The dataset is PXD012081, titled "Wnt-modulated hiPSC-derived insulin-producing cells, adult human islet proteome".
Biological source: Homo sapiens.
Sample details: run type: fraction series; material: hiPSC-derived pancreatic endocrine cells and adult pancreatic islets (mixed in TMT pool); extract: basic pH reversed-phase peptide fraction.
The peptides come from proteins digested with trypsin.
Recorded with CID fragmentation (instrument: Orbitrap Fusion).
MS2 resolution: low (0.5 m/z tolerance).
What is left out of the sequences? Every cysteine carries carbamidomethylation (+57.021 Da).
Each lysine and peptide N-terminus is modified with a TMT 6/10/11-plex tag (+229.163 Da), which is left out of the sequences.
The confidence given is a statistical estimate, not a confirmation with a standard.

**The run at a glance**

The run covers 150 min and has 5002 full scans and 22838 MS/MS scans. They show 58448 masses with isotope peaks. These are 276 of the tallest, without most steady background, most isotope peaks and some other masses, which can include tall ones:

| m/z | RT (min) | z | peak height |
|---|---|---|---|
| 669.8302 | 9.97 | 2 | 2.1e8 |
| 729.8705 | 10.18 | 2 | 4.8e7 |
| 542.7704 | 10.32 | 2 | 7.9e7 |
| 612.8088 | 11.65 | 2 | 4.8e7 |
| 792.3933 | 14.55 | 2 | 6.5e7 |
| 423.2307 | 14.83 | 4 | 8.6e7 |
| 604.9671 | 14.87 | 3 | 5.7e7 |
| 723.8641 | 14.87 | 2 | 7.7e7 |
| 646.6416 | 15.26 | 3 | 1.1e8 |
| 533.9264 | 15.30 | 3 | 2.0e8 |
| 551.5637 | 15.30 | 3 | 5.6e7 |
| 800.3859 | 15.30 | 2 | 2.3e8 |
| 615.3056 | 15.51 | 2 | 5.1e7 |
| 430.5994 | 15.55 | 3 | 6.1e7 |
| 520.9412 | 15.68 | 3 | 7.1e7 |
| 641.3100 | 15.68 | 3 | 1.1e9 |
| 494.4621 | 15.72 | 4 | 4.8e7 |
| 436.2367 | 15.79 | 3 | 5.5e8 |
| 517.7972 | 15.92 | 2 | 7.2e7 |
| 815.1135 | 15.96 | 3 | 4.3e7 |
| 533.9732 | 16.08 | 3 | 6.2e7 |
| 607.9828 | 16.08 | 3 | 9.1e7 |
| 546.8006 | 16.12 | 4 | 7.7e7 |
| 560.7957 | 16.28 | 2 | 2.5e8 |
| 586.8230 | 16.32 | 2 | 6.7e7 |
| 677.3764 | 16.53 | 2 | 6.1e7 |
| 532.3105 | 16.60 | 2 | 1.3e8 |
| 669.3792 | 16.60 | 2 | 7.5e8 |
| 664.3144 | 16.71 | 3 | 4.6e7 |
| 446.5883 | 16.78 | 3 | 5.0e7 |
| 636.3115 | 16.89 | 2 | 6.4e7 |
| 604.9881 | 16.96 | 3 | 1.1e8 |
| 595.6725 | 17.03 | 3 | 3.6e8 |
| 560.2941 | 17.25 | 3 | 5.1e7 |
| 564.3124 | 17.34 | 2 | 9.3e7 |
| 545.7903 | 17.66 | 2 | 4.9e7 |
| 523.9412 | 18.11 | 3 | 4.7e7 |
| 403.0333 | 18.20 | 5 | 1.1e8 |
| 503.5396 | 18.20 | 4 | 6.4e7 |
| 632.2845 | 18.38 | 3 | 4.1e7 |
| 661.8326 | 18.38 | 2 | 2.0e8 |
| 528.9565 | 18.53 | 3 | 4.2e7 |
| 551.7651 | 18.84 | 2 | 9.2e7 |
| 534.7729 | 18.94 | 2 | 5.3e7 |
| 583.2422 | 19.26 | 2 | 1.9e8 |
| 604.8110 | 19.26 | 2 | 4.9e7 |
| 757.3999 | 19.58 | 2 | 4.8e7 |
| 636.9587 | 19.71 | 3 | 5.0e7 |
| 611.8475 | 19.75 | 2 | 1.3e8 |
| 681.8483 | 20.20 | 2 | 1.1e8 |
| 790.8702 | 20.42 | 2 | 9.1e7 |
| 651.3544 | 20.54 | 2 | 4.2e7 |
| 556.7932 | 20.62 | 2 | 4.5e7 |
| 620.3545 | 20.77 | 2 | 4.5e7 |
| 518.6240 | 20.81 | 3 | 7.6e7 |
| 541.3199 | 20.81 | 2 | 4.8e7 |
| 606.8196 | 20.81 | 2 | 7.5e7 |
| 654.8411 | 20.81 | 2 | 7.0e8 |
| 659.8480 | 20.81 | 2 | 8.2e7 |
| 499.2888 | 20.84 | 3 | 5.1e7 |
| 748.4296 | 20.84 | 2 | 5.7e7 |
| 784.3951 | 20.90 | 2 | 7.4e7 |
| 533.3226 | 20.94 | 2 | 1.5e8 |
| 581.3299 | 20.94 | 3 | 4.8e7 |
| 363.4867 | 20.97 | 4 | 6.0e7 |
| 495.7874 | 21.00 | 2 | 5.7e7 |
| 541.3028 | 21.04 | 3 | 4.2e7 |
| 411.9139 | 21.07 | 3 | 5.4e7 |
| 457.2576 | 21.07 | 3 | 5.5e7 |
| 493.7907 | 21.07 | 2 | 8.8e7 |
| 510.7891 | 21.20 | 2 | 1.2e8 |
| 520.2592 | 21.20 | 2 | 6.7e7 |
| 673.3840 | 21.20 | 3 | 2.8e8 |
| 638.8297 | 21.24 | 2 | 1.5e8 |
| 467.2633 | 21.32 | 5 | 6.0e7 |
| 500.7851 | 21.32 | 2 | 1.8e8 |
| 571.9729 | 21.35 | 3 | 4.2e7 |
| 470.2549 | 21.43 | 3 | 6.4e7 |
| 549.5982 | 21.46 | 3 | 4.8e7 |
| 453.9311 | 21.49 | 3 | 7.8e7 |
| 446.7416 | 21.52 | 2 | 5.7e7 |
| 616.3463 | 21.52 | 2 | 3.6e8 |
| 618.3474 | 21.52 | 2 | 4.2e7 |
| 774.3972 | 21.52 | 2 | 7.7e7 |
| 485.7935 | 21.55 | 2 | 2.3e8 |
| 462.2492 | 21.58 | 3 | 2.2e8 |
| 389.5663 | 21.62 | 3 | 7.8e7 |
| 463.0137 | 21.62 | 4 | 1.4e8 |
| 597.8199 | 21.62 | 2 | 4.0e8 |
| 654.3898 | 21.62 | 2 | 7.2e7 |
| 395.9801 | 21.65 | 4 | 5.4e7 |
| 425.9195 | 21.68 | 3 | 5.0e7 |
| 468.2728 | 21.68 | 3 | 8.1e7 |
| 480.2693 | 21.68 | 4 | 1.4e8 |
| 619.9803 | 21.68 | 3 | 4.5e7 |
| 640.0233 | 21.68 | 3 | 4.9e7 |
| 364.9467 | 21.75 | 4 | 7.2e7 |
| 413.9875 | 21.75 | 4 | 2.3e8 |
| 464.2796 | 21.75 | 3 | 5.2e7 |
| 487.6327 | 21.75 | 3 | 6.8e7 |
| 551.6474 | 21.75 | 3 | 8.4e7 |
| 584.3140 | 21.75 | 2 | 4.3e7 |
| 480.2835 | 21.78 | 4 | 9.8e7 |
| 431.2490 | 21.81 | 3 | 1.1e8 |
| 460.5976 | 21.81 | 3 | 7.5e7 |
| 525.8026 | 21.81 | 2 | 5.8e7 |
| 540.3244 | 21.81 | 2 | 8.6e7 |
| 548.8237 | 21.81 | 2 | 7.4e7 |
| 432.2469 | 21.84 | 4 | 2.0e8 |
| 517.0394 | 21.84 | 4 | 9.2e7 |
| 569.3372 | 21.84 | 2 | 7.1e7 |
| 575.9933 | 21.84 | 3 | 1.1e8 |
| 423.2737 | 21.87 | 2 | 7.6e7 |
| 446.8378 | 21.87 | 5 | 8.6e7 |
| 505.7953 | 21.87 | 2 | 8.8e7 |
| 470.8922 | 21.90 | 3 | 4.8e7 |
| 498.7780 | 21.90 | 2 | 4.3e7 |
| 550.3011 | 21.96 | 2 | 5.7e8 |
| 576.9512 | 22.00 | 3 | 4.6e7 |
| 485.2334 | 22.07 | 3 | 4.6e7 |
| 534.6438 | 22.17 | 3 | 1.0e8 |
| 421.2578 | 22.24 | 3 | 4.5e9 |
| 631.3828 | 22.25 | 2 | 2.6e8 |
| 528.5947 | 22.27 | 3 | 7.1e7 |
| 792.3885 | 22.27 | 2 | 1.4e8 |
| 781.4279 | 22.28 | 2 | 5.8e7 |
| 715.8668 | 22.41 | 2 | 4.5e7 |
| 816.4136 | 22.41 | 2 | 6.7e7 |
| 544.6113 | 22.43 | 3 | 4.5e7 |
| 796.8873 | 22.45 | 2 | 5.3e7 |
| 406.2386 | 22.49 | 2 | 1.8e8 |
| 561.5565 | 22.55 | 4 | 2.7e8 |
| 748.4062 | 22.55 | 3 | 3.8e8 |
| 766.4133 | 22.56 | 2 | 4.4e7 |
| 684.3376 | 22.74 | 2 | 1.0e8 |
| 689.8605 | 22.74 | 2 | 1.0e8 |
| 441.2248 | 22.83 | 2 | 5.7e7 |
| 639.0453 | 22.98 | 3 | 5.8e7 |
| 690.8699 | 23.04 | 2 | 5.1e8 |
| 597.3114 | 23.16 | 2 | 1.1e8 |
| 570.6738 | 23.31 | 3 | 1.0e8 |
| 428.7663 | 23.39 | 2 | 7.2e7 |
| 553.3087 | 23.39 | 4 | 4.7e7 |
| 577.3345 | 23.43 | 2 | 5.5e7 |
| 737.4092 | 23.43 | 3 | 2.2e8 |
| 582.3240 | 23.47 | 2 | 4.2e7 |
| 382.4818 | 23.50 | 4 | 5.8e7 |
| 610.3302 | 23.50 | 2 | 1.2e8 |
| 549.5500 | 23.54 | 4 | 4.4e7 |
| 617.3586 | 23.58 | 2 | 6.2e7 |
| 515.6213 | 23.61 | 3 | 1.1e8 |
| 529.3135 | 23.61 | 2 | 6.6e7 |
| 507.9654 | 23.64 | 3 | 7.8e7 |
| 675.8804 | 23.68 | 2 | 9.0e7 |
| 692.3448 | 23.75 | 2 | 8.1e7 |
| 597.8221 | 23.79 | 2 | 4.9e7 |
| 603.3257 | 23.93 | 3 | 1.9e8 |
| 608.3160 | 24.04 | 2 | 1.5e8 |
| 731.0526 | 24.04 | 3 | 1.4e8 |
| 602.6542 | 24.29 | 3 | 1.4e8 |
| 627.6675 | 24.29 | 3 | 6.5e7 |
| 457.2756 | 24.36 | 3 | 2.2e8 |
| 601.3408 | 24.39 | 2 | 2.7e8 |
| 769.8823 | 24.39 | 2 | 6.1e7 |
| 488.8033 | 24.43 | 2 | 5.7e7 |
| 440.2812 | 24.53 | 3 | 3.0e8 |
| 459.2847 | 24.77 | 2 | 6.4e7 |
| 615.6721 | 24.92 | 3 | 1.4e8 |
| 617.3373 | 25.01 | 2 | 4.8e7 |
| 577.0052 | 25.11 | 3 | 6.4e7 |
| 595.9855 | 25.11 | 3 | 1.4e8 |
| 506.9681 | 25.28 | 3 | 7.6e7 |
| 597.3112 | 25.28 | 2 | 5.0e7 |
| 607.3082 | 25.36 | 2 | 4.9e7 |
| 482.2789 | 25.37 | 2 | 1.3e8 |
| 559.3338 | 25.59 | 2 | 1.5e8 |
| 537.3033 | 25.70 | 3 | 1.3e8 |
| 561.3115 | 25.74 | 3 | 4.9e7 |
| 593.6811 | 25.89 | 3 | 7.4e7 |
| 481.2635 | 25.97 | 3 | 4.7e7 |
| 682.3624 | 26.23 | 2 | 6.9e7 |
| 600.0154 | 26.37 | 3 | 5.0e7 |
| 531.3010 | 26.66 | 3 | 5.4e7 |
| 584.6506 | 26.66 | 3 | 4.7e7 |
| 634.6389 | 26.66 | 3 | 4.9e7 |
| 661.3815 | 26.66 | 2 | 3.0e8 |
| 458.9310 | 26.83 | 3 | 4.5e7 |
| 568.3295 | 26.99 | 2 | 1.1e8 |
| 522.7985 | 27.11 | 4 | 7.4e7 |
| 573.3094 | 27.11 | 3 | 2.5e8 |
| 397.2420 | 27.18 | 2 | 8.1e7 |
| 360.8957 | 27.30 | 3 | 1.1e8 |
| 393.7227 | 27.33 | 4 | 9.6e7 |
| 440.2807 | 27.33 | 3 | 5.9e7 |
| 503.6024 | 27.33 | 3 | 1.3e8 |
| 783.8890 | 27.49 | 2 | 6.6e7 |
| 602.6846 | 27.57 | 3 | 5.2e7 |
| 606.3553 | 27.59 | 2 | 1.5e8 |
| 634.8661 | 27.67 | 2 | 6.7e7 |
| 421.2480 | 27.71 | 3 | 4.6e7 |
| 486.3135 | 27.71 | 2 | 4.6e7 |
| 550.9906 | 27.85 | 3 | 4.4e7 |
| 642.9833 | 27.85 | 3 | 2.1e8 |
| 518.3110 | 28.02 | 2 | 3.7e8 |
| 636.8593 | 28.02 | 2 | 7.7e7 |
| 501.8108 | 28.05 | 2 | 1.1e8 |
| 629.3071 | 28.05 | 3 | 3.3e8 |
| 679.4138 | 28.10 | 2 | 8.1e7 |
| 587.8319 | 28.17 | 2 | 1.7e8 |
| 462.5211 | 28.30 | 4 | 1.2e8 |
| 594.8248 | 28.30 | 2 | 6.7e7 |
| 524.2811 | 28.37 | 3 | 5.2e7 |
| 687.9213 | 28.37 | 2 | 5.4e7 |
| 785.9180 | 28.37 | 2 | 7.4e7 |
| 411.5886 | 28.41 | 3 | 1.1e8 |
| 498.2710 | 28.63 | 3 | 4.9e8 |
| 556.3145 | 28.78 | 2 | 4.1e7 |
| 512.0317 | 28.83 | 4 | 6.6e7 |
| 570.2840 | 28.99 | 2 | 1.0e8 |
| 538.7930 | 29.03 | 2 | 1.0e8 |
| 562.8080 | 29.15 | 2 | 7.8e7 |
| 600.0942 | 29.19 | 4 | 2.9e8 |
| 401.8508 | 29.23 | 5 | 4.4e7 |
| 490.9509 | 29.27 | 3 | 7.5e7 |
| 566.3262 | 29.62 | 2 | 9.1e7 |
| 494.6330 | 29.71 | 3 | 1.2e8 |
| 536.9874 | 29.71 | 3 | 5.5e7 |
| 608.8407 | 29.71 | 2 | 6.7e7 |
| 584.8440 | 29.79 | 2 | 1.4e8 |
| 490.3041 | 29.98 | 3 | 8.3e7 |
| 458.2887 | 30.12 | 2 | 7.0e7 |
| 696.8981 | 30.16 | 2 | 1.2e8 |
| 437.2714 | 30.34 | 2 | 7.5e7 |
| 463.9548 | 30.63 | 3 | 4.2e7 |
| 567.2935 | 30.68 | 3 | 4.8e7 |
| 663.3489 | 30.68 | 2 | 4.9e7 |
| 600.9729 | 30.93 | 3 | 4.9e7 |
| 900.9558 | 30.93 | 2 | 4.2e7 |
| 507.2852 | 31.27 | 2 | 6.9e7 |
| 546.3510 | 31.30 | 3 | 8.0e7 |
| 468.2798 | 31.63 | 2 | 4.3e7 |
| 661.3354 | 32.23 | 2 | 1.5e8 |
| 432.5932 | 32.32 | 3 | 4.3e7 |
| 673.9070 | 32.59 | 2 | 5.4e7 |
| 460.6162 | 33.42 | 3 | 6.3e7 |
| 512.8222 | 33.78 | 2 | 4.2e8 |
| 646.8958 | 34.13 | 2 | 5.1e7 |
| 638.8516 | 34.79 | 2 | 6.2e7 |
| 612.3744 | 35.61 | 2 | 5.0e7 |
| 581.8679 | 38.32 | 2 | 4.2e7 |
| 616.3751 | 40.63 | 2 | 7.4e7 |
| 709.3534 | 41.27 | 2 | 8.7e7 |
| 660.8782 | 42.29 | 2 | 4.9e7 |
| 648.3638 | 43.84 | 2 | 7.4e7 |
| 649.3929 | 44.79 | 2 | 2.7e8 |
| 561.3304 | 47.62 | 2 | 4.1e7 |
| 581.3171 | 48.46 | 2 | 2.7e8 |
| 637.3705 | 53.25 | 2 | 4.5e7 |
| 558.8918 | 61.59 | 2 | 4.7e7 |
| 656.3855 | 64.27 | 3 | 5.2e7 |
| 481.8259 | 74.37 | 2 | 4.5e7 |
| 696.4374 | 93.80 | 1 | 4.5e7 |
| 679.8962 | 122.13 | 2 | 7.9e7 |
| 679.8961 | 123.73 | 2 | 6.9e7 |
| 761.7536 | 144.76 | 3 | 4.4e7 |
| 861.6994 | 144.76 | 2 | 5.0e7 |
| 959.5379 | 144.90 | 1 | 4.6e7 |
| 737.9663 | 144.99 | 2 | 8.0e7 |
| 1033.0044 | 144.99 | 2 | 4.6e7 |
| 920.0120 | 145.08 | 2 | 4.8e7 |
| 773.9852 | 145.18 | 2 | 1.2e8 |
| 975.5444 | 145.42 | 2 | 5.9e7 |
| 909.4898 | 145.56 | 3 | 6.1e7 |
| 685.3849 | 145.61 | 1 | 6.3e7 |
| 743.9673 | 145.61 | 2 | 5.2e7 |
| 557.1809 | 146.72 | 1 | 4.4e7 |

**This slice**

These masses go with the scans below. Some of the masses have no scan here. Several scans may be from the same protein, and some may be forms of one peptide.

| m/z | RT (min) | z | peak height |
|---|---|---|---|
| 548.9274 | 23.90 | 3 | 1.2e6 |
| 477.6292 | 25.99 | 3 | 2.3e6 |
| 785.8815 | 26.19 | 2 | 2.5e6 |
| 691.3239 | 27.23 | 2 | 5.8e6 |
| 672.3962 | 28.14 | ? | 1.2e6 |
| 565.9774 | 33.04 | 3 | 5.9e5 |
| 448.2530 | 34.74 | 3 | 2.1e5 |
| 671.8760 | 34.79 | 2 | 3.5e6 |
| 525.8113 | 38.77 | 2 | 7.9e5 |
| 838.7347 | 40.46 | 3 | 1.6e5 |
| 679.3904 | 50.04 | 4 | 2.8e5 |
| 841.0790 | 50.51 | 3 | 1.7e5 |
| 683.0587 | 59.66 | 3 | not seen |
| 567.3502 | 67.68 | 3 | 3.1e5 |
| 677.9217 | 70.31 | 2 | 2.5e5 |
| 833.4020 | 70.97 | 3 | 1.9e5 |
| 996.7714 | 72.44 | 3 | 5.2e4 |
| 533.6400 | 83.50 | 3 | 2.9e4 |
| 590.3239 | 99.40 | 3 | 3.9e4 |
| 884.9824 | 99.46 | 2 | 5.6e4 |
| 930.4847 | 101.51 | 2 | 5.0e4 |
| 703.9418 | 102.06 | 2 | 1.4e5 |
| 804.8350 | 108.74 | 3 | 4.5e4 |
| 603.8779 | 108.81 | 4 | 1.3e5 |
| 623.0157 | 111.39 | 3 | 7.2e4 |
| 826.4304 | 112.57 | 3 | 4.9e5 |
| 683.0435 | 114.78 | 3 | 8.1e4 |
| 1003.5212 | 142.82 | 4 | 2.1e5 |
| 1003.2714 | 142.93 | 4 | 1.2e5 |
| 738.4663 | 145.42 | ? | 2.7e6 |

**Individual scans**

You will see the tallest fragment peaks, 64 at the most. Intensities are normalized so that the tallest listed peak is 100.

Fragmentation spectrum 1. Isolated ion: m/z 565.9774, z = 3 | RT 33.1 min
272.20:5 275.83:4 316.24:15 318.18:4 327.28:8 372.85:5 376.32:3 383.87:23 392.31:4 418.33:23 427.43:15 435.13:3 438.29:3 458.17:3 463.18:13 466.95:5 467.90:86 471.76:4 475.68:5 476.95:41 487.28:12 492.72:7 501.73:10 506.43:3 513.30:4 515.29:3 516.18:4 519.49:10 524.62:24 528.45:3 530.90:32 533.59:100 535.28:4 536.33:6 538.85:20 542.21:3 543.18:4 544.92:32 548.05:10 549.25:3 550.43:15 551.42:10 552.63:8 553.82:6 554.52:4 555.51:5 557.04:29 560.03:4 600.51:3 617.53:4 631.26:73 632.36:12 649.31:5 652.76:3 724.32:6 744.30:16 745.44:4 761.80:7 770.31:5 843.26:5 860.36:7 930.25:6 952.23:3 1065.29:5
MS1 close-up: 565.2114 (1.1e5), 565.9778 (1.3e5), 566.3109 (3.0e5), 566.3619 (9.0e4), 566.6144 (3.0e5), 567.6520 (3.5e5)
Likeliest peptide: AHSQLSVLPAAGCR
Estimated probability: 99%
Interpreted peaks:
y3: 392.31
y4: 463.18
y6: 631.26
y6++: 316.24
y7: 744.30
y7++: 372.85
b2: 438.29
b4++: 327.28
b5++: 383.87
b6++: 427.43
b7++: 476.95
b8++: 533.59
b10++: 617.53
y5-H2O: 516.18
b7-H2O++: 467.90
b8-H2O++ or b8-NH3++: 524.62
y6 M+1: 632.36
y7 M+1: 745.44

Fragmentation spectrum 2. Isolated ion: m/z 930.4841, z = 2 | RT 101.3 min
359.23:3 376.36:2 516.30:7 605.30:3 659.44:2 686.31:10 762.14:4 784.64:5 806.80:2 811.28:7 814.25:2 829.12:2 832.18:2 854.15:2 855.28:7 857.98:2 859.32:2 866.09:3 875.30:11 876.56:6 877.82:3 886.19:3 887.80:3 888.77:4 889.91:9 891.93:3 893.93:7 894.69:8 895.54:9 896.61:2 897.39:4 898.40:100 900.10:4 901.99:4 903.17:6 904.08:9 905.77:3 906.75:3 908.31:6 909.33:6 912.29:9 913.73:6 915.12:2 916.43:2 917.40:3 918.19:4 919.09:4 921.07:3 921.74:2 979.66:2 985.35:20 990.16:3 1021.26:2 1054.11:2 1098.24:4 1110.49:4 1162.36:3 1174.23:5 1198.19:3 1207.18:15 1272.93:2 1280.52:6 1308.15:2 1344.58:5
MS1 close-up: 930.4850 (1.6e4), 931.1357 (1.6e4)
Likeliest peptide: NGDM(ox)VIPSDYFK
Estimated probability: 98%
Interpreted peaks:
y3: 686.31
y6: 985.35
y9: 1344.58
b3: 516.30
b5: 762.14
b6: 875.30
y1-NH3: 359.23

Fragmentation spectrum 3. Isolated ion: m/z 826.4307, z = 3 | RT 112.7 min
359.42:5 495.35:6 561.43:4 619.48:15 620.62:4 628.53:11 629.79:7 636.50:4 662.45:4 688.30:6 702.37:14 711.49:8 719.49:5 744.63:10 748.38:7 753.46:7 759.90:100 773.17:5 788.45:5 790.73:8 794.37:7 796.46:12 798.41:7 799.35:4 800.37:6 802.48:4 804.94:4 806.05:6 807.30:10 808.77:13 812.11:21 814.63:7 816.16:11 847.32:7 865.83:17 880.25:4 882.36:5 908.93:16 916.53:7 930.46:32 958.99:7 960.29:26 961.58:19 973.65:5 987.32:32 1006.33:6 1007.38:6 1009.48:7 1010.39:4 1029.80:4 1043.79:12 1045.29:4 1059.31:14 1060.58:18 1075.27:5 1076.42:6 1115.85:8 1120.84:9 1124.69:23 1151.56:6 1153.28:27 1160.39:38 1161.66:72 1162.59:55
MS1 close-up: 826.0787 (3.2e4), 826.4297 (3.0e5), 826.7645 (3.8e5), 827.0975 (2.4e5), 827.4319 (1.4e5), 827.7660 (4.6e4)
Likeliest peptide: ETTTGYYKDIVENICGR
Estimated probability: 99%
Interpreted peaks:
y5: 619.48
y6: 748.38
y7: 847.32
y8: 960.29
y11++: 798.41
y12++: 880.25
y13++: 908.93
y14++: 958.99
y15++: 1009.48
b3: 561.43
b4: 662.45
b5: 719.49
b6: 882.36
b10++: 816.16
b11++: 865.83
b12++: 930.46
b13++: 987.32
b14++: 1043.79
b8++ or b5-NH3: 702.37
b10-H2O++ or b10-NH3++: 807.30
y5 M+1: 620.62

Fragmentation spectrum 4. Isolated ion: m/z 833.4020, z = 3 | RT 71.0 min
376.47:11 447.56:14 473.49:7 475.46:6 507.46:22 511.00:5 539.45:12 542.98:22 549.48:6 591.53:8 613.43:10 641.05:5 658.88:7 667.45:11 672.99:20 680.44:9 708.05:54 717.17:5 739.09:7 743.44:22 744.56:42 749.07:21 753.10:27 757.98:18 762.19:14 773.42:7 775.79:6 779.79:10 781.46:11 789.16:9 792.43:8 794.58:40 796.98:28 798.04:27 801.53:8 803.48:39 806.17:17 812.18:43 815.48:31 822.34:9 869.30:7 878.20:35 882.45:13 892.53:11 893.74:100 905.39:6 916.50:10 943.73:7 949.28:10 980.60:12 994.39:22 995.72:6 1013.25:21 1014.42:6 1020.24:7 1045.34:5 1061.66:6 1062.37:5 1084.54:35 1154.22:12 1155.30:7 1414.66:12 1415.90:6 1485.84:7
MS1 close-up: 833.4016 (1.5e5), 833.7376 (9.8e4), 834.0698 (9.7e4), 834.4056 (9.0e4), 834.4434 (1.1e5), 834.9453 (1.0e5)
Likeliest peptide: M(ox)VHMPGDAPYCTPEQYK
Estimated probability: 80%
Other candidates: MVHM(ox)PGDAPYCTPEQYK [15%]
Same sequence; the site is what is uncertain.
Interpreted peaks for the leading candidate:
y1: 376.47
y2: 539.45
y3: 667.45
y5: 893.74
y5++: 447.56
y6: 994.39
y9: 1414.66
y9++: 708.05
y10: 1485.84
y10++: 743.44
y13++: 878.20
y14++: 943.73
y16++: 1061.66
b3: 613.43
b4: 744.56
b7++: 507.46
b8: 1084.54
b8++: 542.98
b9++: 591.53
b10++: 672.99
b11++: 753.10
b12++: 803.48
b14++: 916.50
b15++: 980.60
b16++: 1062.37
b12-H2O++: 794.58

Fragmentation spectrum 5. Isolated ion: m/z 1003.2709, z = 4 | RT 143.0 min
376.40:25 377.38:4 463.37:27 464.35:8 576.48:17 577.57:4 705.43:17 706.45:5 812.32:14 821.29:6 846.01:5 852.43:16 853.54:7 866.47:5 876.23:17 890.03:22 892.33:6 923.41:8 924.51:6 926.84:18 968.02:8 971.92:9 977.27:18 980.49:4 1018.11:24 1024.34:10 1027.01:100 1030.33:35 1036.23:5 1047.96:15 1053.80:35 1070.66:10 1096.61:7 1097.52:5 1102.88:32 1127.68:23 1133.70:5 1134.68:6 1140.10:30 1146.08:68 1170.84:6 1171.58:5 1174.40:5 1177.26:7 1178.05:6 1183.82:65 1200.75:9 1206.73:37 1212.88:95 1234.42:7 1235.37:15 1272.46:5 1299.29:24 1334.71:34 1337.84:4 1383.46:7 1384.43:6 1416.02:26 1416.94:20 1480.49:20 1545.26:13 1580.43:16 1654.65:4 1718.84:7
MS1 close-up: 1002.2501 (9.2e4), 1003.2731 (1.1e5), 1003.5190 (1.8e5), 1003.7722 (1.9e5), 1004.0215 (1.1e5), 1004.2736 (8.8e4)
Likeliest peptide: YLSEVASGDNKQTTVSNSQQAYQEAFEISK
Estimated probability: 99%
Interpreted peaks:
y1: 376.40
y2: 463.37
y3: 576.48
y4: 705.43
y5: 852.43
y6: 923.41
y27+++: 1140.10
y29+++: 1206.73
b11++: 812.32
b12++: 876.23
b13++: 926.84
b14++: 977.27
b15++: 1027.01
b18++: 1170.84
b22++: 1416.02
b9-H2O: 1133.70
y1 M+1: 377.38
y2 M+1: 464.35
y3 M+1: 577.57
y4 M+1: 706.45
y5 M+1: 853.54
y6 M+1: 924.51

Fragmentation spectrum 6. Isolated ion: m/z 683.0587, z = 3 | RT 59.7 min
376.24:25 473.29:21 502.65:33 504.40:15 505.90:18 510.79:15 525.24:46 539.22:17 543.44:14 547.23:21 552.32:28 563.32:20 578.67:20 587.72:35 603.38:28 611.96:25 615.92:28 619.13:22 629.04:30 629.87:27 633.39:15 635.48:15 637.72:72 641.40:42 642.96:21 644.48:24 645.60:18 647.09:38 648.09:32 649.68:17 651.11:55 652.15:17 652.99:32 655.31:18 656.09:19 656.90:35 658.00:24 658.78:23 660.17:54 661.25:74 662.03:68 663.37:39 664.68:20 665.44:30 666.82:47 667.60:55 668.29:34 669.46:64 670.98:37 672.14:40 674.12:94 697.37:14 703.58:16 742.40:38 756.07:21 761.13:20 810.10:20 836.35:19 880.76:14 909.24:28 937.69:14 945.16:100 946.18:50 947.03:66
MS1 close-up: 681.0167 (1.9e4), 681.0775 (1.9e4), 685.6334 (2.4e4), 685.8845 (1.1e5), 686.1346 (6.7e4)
Likeliest peptide: GCSYLLNNYKK
Estimated probability: 90%
Interpreted peaks:
y1: 376.24
b4: 697.37

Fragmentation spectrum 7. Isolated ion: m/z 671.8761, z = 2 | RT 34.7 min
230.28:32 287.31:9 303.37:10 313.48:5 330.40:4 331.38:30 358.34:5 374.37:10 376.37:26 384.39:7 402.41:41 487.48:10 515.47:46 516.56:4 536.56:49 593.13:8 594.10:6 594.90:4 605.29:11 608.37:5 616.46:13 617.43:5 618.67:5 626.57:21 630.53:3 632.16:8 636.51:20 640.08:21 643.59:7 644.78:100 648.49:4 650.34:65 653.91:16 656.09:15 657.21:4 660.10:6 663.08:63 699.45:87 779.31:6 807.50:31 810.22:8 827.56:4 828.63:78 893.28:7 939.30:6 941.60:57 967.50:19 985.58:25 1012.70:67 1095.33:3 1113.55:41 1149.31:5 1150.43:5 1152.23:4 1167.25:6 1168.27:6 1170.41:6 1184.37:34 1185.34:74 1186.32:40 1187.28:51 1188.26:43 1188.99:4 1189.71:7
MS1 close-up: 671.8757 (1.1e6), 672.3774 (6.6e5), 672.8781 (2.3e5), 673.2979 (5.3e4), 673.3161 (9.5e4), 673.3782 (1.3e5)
Likeliest peptide: TALEYCK
Estimated probability: 99%
Interpreted peaks:
y1: 376.37
y2: 536.56
y3: 699.45
y4: 828.63
y5: 941.60
y6: 1012.70
b1: 331.38
b2: 402.41
b3: 515.47
b5: 807.50
b6: 967.50
y1-H2O: 358.34
b2-H2O: 384.39
b4-H2O: 626.57
a1: 303.37
a2: 374.37
a3: 487.48
a4: 616.46
prec-H2O++: 663.08
b3 M+1: 516.56

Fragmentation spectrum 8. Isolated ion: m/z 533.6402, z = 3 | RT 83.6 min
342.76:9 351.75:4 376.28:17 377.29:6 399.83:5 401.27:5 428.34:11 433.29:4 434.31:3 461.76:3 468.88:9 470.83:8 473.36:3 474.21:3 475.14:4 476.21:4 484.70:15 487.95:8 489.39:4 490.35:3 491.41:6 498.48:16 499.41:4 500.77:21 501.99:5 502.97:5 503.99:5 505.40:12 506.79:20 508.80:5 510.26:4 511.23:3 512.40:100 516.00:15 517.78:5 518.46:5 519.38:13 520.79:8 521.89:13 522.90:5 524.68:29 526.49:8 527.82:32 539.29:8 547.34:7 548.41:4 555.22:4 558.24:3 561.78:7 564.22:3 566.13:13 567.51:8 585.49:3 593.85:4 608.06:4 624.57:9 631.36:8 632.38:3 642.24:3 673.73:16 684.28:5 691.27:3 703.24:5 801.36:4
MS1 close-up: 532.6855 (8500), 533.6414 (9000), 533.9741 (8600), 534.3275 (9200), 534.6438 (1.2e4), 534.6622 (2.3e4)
Likeliest peptide: GFIHNGIM(ox)VLPR
Estimated probability: 98%
Interpreted peaks:
y5: 631.36
b3: 547.34
b4++: 342.76
b6++: 428.34
b7++: 484.70
a3: 519.38
prec-H2O+++: 527.82
y5 M+1: 632.38

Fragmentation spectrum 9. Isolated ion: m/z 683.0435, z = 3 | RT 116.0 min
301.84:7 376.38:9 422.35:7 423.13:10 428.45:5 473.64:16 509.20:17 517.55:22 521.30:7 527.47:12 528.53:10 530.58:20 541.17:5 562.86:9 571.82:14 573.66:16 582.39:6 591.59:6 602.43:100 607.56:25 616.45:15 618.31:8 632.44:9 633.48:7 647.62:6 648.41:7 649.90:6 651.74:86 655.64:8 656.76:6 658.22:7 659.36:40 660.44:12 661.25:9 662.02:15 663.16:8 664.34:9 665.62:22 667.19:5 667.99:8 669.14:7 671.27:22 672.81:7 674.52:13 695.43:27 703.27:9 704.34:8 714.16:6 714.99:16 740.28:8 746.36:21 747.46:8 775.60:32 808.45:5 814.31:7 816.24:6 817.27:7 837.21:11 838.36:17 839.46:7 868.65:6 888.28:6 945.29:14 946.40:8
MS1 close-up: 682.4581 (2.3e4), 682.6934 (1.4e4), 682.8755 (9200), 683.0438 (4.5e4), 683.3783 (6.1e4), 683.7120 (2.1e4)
Likeliest peptide: LDNM(ox)LLAEGVSGPEK
Estimated probability: 90%
Interpreted peaks:
y1: 376.38
y3: 602.43
y4: 659.36
y5: 746.36
b6: 945.29
b8++: 573.66
b10++: 651.74
b5-H2O: 814.31
y4 M+1: 660.44
y5 M+1: 747.46
b6 M+1: 946.40

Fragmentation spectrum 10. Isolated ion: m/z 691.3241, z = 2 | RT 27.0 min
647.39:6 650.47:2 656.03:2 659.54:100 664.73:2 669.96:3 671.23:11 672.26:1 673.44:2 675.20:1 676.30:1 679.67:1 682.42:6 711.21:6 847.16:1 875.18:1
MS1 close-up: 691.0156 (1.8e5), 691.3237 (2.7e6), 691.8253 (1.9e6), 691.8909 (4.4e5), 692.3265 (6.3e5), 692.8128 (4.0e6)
Likeliest peptide: YYDGFM(ox)GQR
Estimated probability: 90%
Interpreted peaks:
y6: 711.21
b3: 671.23
prec-H2O++: 682.42
b3 M+1: 672.26

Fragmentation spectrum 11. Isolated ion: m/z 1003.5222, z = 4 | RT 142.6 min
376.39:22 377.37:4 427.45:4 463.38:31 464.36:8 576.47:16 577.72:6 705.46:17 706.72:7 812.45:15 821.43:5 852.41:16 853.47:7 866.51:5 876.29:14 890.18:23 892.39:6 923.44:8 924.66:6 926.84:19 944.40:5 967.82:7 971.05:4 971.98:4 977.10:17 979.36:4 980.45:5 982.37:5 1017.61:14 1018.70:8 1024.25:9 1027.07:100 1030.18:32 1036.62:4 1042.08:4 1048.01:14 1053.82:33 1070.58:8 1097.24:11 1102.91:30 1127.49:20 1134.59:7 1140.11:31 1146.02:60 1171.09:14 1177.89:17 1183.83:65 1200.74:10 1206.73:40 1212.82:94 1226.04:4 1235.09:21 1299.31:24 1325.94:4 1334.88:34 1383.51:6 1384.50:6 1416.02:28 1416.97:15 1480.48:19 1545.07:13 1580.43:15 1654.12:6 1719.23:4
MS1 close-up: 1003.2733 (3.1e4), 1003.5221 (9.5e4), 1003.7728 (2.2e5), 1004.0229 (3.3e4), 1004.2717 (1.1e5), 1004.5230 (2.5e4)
Compared with scan 5, the neutral mass is about 1.01 Da heavier. Shared peaks include that scan's b11++, b15++, b18++, y1, y2, y3 and y4.
Likeliest peptide: YLSEVASGDN(deam)KQTTVSNSQQAYQEAFEISK
Estimated probability: 75%
Other candidates: YLSEVASGDNKQ(deam)TTVSNSQQAYQEAFEISK [5%]
Same sequence; the site is what is uncertain.
Interpreted peaks for the leading candidate:
y1: 376.39
y2: 463.38
y3: 576.47
y4: 705.46
y26+++: 1097.24
b5: 821.43
b8: 1036.62
b11++: 812.45
b15++: 1027.07
b16++: 1070.58
b17++: 1127.49
b18++: 1171.09
b19++: 1235.09
b20++: 1299.31
b21++: 1334.88
b23++: 1480.48
b24++: 1545.07
b25++: 1580.43
b26++: 1654.12
y15-H2O++: 971.05
y1 M+1: 377.37
y2 M+1: 464.36

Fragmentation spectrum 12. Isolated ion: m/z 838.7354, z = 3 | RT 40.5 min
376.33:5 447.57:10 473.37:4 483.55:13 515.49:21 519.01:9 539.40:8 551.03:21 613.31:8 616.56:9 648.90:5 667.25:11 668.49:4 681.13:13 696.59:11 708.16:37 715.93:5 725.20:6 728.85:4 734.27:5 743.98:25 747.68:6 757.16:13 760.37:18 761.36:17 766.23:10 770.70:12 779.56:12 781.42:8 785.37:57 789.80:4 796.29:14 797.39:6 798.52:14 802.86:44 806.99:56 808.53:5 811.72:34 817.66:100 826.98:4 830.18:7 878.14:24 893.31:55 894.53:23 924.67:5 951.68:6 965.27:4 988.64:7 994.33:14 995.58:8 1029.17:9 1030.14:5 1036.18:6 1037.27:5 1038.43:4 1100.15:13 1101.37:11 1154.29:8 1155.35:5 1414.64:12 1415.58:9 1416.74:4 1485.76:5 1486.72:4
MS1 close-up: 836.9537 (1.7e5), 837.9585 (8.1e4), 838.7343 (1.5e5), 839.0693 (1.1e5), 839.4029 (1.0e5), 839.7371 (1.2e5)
Likeliest peptide: M(ox)VHM(ox)PGDAPYCTPEQYK
Estimated probability: 99%
Interpreted peaks:
y1: 376.33
y3: 667.25
y4: 796.29
y5: 893.31
y6: 994.33
y7: 1154.29
y9: 1414.64
y9++: 708.16
y10: 1485.76
y13++: 878.14
b3: 613.31
b4: 760.37
b7: 1029.17
b7++: 515.49
b8: 1100.15
b8++: 551.03
b10++: 681.13
b12++: 811.72
y10-H2O++: 734.27
y4 M+1: 797.39
b7 M+1: 1030.14
y7 M+1: 1155.35
y9 M+1: 1415.58
y10 M+1: 1486.72

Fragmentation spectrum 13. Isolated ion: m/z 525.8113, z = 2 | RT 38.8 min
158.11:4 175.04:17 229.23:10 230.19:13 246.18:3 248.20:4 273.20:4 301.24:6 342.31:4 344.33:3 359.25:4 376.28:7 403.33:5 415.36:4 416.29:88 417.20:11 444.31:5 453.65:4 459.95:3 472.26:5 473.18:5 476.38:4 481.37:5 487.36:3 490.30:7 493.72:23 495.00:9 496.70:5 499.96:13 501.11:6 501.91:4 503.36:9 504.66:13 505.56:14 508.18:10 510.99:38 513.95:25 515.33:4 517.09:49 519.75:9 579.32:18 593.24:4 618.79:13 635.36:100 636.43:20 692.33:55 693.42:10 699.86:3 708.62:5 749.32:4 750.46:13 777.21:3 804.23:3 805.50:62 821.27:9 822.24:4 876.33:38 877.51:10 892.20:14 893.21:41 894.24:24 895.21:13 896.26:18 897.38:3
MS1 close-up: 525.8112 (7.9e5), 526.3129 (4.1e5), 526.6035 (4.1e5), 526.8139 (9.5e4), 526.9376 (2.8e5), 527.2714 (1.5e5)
Likeliest peptide: ADYLIAR
Estimated probability: 99%
Interpreted peaks:
y1: 175.04
y2: 246.18
y3: 359.25
y4: 472.26
y5: 635.36
y6: 750.46
b1: 301.24
b2: 416.29
b3: 579.32
b4: 692.33
b5: 805.50
b6: 876.33
y1-NH3: 158.11
y2-NH3: 229.23
y3-NH3: 342.31
a1: 273.20
prec-H2O++: 517.09
b2 M+1: 417.20
y5 M+1: 636.43
b4 M+1: 693.42
b6 M+1: 877.51

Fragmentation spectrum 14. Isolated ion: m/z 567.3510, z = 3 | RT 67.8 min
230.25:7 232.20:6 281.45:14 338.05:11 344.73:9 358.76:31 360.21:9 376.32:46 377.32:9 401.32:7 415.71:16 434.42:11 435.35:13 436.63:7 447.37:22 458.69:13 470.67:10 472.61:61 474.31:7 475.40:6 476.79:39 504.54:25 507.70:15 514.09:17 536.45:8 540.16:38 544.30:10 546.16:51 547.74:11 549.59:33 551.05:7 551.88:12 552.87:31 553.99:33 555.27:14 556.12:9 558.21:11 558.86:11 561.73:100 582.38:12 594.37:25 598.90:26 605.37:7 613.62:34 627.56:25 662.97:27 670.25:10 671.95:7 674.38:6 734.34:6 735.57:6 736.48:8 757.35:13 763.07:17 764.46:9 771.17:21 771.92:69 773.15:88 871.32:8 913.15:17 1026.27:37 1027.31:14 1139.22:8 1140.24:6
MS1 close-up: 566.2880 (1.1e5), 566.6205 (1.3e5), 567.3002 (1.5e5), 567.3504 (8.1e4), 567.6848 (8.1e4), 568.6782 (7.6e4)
Likeliest peptide: HLNYLRNLAK
Estimated probability: 85%
Other candidates: KELNYFAK [5%]
The evidence is split between these peptides.
Interpreted peaks for the leading candidate:
y1: 376.32
y2: 447.37
y4: 674.38
y4++: 338.05
y5++: 415.71
y6++: 472.61
y7++: 553.99
b3: 594.37
b4: 757.35
b6++: 514.09
b8++: 627.56
b9++: 662.97
prec-H2O+++: 561.73
y1 M+1: 377.32

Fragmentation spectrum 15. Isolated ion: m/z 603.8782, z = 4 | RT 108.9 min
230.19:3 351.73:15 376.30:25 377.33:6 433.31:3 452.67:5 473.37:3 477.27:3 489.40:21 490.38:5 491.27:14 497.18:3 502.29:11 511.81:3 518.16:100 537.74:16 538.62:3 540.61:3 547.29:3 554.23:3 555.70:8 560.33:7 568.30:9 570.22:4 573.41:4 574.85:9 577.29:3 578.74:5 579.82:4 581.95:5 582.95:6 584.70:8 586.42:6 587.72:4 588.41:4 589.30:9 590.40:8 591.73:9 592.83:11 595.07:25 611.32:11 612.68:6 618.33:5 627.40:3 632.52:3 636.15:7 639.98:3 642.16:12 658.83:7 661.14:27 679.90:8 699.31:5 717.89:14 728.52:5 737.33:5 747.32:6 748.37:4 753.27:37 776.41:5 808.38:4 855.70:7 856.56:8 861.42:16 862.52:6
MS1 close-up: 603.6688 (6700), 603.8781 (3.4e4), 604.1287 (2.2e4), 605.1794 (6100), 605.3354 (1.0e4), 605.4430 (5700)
Likeliest peptide: KDYLKTDISTALK
Estimated probability: 99%
Interpreted peaks:
y1: 376.30
y2: 489.40
y3: 560.33
y6: 861.42
y9++: 717.89
b2++: 351.73
b7+++: 518.16
b8+++: 555.70
b9+++: 584.70
b11+++: 642.16
b12+++: 679.90
y1 M+1: 377.33
y2 M+1: 490.38
y6 M+1: 862.52

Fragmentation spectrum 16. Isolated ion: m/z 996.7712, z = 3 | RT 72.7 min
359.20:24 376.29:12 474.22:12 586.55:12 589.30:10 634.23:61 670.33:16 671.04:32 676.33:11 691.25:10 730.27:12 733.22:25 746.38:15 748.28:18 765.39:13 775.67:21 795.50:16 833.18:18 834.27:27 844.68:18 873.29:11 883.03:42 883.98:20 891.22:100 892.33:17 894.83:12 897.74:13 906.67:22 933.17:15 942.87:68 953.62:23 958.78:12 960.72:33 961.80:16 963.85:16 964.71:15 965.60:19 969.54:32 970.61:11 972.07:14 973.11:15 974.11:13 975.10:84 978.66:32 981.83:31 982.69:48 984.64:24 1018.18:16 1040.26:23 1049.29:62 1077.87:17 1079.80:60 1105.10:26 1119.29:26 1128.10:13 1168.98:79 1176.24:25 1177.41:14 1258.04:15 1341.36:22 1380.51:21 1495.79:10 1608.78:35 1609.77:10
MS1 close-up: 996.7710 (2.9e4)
Likeliest peptide: QDLCGSQTCDTLGM(ox)ADVGTVCDPSR
Estimated probability: 99%
Interpreted peaks:
y3: 359.20
y4: 474.22
y5: 634.23
y6: 733.22
y7: 834.27
y8: 891.22
y11: 1176.24
y13: 1380.51
y13++: 691.25
b4: 746.38
b12: 1608.78
b13++: 833.18
b14++: 906.67
b15++: 942.87
b17++: 1049.29
b18++: 1077.87
b21++: 1258.04
b14-H2O++: 897.74
b20-H2O++: 1168.98
b6-NH3 or y8-H2O: 873.29
b8 or b19-H2O++: 1119.29
y8 M+1: 892.33
y11 M+1: 1177.41
b12 M+1: 1609.77

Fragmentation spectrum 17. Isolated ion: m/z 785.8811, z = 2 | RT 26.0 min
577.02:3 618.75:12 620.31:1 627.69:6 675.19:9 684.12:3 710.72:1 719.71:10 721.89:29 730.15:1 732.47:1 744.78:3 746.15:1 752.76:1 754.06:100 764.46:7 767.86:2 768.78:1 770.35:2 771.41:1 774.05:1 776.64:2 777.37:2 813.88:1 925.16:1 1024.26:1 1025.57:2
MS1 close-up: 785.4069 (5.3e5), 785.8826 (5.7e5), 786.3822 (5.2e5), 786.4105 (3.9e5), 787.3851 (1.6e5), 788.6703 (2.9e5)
Likeliest peptide: GM(ox)GPM(ox)SEAVQFR
Estimated probability: 60%
Interpreted peaks: nothing assigned

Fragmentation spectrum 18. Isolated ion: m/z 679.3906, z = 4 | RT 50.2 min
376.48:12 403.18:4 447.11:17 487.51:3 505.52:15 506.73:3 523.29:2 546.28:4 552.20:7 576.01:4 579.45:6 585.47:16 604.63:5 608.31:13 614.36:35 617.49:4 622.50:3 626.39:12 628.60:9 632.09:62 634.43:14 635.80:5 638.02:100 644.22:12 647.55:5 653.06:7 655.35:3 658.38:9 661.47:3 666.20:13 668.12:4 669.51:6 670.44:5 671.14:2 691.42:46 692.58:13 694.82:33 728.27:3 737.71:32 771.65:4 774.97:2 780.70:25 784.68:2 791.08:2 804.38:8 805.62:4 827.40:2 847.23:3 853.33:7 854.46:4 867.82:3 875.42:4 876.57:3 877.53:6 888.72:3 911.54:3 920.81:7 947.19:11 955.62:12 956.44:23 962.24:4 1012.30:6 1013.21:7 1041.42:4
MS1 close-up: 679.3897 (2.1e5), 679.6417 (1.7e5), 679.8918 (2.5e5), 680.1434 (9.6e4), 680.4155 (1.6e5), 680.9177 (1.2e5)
Likeliest peptide: DKYKDTQSVSAIGEEK
Estimated probability: 99%
Interpreted peaks:
y1: 376.48
y2: 505.52
y3: 634.43
y4: 691.42
y5: 804.38
y6: 875.42
b10+++: 614.36
b11++: 956.44
b11+++: 638.02
b13+++: 694.82
b14+++: 737.71
b15+++: 780.70
b11-H2O++: 947.19
y4 M+1: 692.58

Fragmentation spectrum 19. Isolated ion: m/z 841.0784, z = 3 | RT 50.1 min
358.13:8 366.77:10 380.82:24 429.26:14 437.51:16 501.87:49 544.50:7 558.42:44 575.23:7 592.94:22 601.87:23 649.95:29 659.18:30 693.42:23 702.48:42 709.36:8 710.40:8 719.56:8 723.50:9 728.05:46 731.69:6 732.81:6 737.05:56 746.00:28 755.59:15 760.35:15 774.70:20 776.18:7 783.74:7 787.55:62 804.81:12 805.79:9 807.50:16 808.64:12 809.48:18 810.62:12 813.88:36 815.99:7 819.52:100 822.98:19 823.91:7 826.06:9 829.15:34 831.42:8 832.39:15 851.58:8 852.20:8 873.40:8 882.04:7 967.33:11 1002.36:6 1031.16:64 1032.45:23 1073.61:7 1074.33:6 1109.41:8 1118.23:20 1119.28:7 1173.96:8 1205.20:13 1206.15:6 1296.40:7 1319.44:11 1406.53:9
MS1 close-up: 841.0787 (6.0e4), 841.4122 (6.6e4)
Likeliest peptide: QAPPHIELSNSSPDPM(ox)AEAER
Estimated probability: 99%
Interpreted peaks:
y5: 575.23
y7: 819.52
y9: 1031.16
y10: 1118.23
y11: 1205.20
y12: 1319.44
y13: 1406.53
b1: 358.13
b2: 429.26
b5++: 380.82
b6: 873.40
b6++: 437.51
b7: 1002.36
b7++: 501.87
b8++: 558.42
b9++: 601.87
b10++: 659.18
b11++: 702.48
b12++: 746.00
b14++: 852.20
b19++: 1109.41
b20++: 1173.96
b10-H2O++: 649.95
b11-H2O++: 693.42
b12-H2O++: 737.05
b5 or y14++: 760.35
y10 M+1: 1119.28
y11 M+1: 1206.15

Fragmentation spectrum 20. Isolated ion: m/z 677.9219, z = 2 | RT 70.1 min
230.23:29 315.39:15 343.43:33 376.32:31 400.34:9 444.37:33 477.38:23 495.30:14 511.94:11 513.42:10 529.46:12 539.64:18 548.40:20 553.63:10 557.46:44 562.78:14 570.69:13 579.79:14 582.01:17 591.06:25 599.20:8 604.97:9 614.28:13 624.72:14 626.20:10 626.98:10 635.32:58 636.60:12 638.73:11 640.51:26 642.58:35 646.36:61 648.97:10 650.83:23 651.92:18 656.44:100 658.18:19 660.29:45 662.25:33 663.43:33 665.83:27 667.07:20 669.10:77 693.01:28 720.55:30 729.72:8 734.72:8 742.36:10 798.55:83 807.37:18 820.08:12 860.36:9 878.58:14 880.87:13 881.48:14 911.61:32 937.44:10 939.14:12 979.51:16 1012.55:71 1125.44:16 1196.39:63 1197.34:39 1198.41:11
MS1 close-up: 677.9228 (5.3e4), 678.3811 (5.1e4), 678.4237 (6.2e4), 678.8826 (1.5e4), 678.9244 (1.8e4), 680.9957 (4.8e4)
Likeliest peptide: LTIYSATK
Estimated probability: 99%
Interpreted peaks:
y1: 376.32
y2: 477.38
y3: 548.40
y4: 635.32
y5: 798.55
y6: 911.61
y7: 1012.55
b1: 343.43
b2: 444.37
b3: 557.46
b4: 720.55
b6: 878.58
b7: 979.51
a1: 315.39
a3: 529.46
prec-H2O++: 669.10

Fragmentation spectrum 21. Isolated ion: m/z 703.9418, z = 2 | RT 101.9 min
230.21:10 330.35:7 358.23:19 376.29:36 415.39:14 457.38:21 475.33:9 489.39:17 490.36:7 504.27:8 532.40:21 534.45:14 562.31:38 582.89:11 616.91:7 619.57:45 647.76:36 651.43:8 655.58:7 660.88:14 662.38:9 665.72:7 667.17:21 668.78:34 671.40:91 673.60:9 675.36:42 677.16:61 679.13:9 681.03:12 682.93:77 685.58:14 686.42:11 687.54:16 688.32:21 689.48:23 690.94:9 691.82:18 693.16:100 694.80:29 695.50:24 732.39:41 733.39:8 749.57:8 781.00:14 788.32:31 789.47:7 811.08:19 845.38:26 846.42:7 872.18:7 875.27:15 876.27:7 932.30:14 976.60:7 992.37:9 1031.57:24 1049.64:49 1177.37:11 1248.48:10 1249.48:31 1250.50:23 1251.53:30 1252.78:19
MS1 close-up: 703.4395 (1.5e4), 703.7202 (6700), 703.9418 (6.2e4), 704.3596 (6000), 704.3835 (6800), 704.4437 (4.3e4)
Likeliest peptide: QGFILSGVK
Estimated probability: 99%
Interpreted peaks:
y1: 376.29
y2: 475.33
y3: 532.40
y4: 619.57
y5: 732.39
y8: 1049.64
b1: 358.23
b3: 562.31
b4: 675.36
b5: 788.32
b8: 1031.57
y2-H2O: 457.38
a1: 330.35
a3: 534.45
prec-H2O++: 694.80
y5 M+1: 733.39
b5 M+1: 789.47

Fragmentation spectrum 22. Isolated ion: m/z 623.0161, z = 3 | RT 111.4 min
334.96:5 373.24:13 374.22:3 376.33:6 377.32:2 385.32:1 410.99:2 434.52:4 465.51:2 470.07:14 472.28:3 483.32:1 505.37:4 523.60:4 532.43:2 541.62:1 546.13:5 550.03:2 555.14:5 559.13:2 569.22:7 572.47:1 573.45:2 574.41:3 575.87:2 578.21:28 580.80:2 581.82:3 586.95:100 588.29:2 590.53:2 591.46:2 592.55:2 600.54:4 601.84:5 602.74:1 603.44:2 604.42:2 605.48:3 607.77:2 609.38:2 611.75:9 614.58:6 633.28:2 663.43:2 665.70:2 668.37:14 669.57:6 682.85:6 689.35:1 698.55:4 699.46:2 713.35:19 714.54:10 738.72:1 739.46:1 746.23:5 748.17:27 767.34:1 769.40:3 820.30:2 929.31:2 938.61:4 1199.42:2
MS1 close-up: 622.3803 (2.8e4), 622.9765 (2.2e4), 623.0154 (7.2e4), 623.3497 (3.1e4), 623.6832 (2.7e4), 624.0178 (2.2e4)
Likeliest peptide: VLGDVPGACTPVVPTR
Estimated probability: 90%
Interpreted peaks:
y3: 373.24
y4: 472.28
y6: 668.37
y6++: 334.96
y7: 769.40
y8++: 465.51
y11++: 578.21
b4: 614.58
b8: 938.61
b8++: 470.07
b9++: 550.03
b10++: 600.54
b12++: 698.55
b13++: 748.17
b10-H2O++: 591.46
y14++ or b5: 713.35
y3 M+1: 374.22
y6 M+1: 669.57

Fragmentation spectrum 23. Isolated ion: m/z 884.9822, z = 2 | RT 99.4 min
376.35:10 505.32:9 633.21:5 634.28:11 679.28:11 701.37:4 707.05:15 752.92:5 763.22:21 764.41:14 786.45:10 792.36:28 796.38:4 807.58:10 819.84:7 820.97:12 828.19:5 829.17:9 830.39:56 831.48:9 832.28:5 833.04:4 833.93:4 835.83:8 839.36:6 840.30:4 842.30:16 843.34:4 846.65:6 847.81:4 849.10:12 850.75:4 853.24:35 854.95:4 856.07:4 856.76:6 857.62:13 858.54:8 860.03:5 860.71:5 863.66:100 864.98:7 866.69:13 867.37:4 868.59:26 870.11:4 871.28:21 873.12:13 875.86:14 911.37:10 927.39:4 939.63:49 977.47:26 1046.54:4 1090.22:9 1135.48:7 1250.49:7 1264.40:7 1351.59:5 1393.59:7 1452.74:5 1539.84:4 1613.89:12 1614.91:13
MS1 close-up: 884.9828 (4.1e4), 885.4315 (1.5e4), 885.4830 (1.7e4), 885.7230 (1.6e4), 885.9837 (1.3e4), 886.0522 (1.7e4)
Likeliest peptide: STTCLFPVEEK
Estimated probability: 99%
Interpreted peaks:
y1: 376.35
y2: 505.32
y3: 634.28
y5: 830.39
y6: 977.47
y8: 1250.49
y9: 1351.59
y10: 1452.74
b4: 679.28
b5: 792.36
b6: 939.63
b8: 1135.48
b10: 1393.59
prec-H2O++: 875.86
y5 M+1: 831.48

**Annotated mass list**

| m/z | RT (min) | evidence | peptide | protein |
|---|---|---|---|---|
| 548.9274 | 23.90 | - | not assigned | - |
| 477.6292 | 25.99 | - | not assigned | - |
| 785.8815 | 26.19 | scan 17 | GM(ox)GPM(ox)SEAVQFR (uncertain) | NEO1, if the peptide is right |
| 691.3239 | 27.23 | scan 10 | YYDGFM(ox)GQR | RPTOR |
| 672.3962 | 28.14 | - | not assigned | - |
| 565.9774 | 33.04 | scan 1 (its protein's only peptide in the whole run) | AHSQLSVLPAAGCR | LRIG1 (rests on one peptide) |
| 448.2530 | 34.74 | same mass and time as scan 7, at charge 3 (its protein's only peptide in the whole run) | TALEYCK | TCF25 (rests on one peptide) |
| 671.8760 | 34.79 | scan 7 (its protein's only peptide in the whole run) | TALEYCK | TCF25 (rests on one peptide) |
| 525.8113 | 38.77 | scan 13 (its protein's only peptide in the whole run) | ADYLIAR | HLCS (rests on one peptide) |
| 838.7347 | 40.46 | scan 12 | M(ox)VHM(ox)PGDAPYCTPEQYK | ASIC1 |
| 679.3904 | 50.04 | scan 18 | DKYKDTQSVSAIGEEK | RBM28 |
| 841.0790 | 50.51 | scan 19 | QAPPHIELSNSSPDPM(ox)AEAER | PALM2AKAP2 |
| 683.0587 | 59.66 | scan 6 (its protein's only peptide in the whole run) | GCSYLLNNYKK | ALG12 (rests on one peptide) |
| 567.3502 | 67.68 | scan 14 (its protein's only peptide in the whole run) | HLNYLRNLAK | SPATA31A7 (rests on one peptide) |
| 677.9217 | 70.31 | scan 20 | LTIYSATK | HSD17B12 |
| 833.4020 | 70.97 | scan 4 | M(ox)VHMPGDAPYCTPEQYK (site uncertain) | ASIC1 |
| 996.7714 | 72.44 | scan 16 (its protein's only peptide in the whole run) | QDLCGSQTCDTLGM(ox)ADVGTVCDPSR | ADAMTS1 (rests on one peptide) |
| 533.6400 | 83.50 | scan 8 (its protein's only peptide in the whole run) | GFIHNGIM(ox)VLPR | NDST1 (or a close relative) (rests on one peptide) |
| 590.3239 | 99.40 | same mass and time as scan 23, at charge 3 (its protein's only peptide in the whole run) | STTCLFPVEEK | GFPT1 (rests on one peptide) |
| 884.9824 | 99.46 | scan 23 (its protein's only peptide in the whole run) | STTCLFPVEEK | GFPT1 (rests on one peptide) |
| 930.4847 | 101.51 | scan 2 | NGDM(ox)VIPSDYFK | NEO1 |
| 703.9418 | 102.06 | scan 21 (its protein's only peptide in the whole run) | QGFILSGVK | SVEP1 (rests on one peptide) |
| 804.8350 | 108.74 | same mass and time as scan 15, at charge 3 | KDYLKTDISTALK | NEFM |
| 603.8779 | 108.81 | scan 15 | KDYLKTDISTALK | NEFM |
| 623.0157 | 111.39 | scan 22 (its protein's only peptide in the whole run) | VLGDVPGACTPVVPTR | ZNHIT2 (rests on one peptide) |
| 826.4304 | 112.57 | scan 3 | ETTTGYYKDIVENICGR | TMPO |
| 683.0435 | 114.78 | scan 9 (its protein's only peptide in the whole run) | LDNM(ox)LLAEGVSGPEK | PBX3 (rests on one peptide) |
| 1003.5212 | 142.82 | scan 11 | YLSEVASGDN(deam)KQTTVSNSQQAYQEAFEISK (uncertain) | YWHAB, if the peptide is right |
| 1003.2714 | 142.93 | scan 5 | YLSEVASGDNKQTTVSNSQQAYQEAFEISK | YWHAB |
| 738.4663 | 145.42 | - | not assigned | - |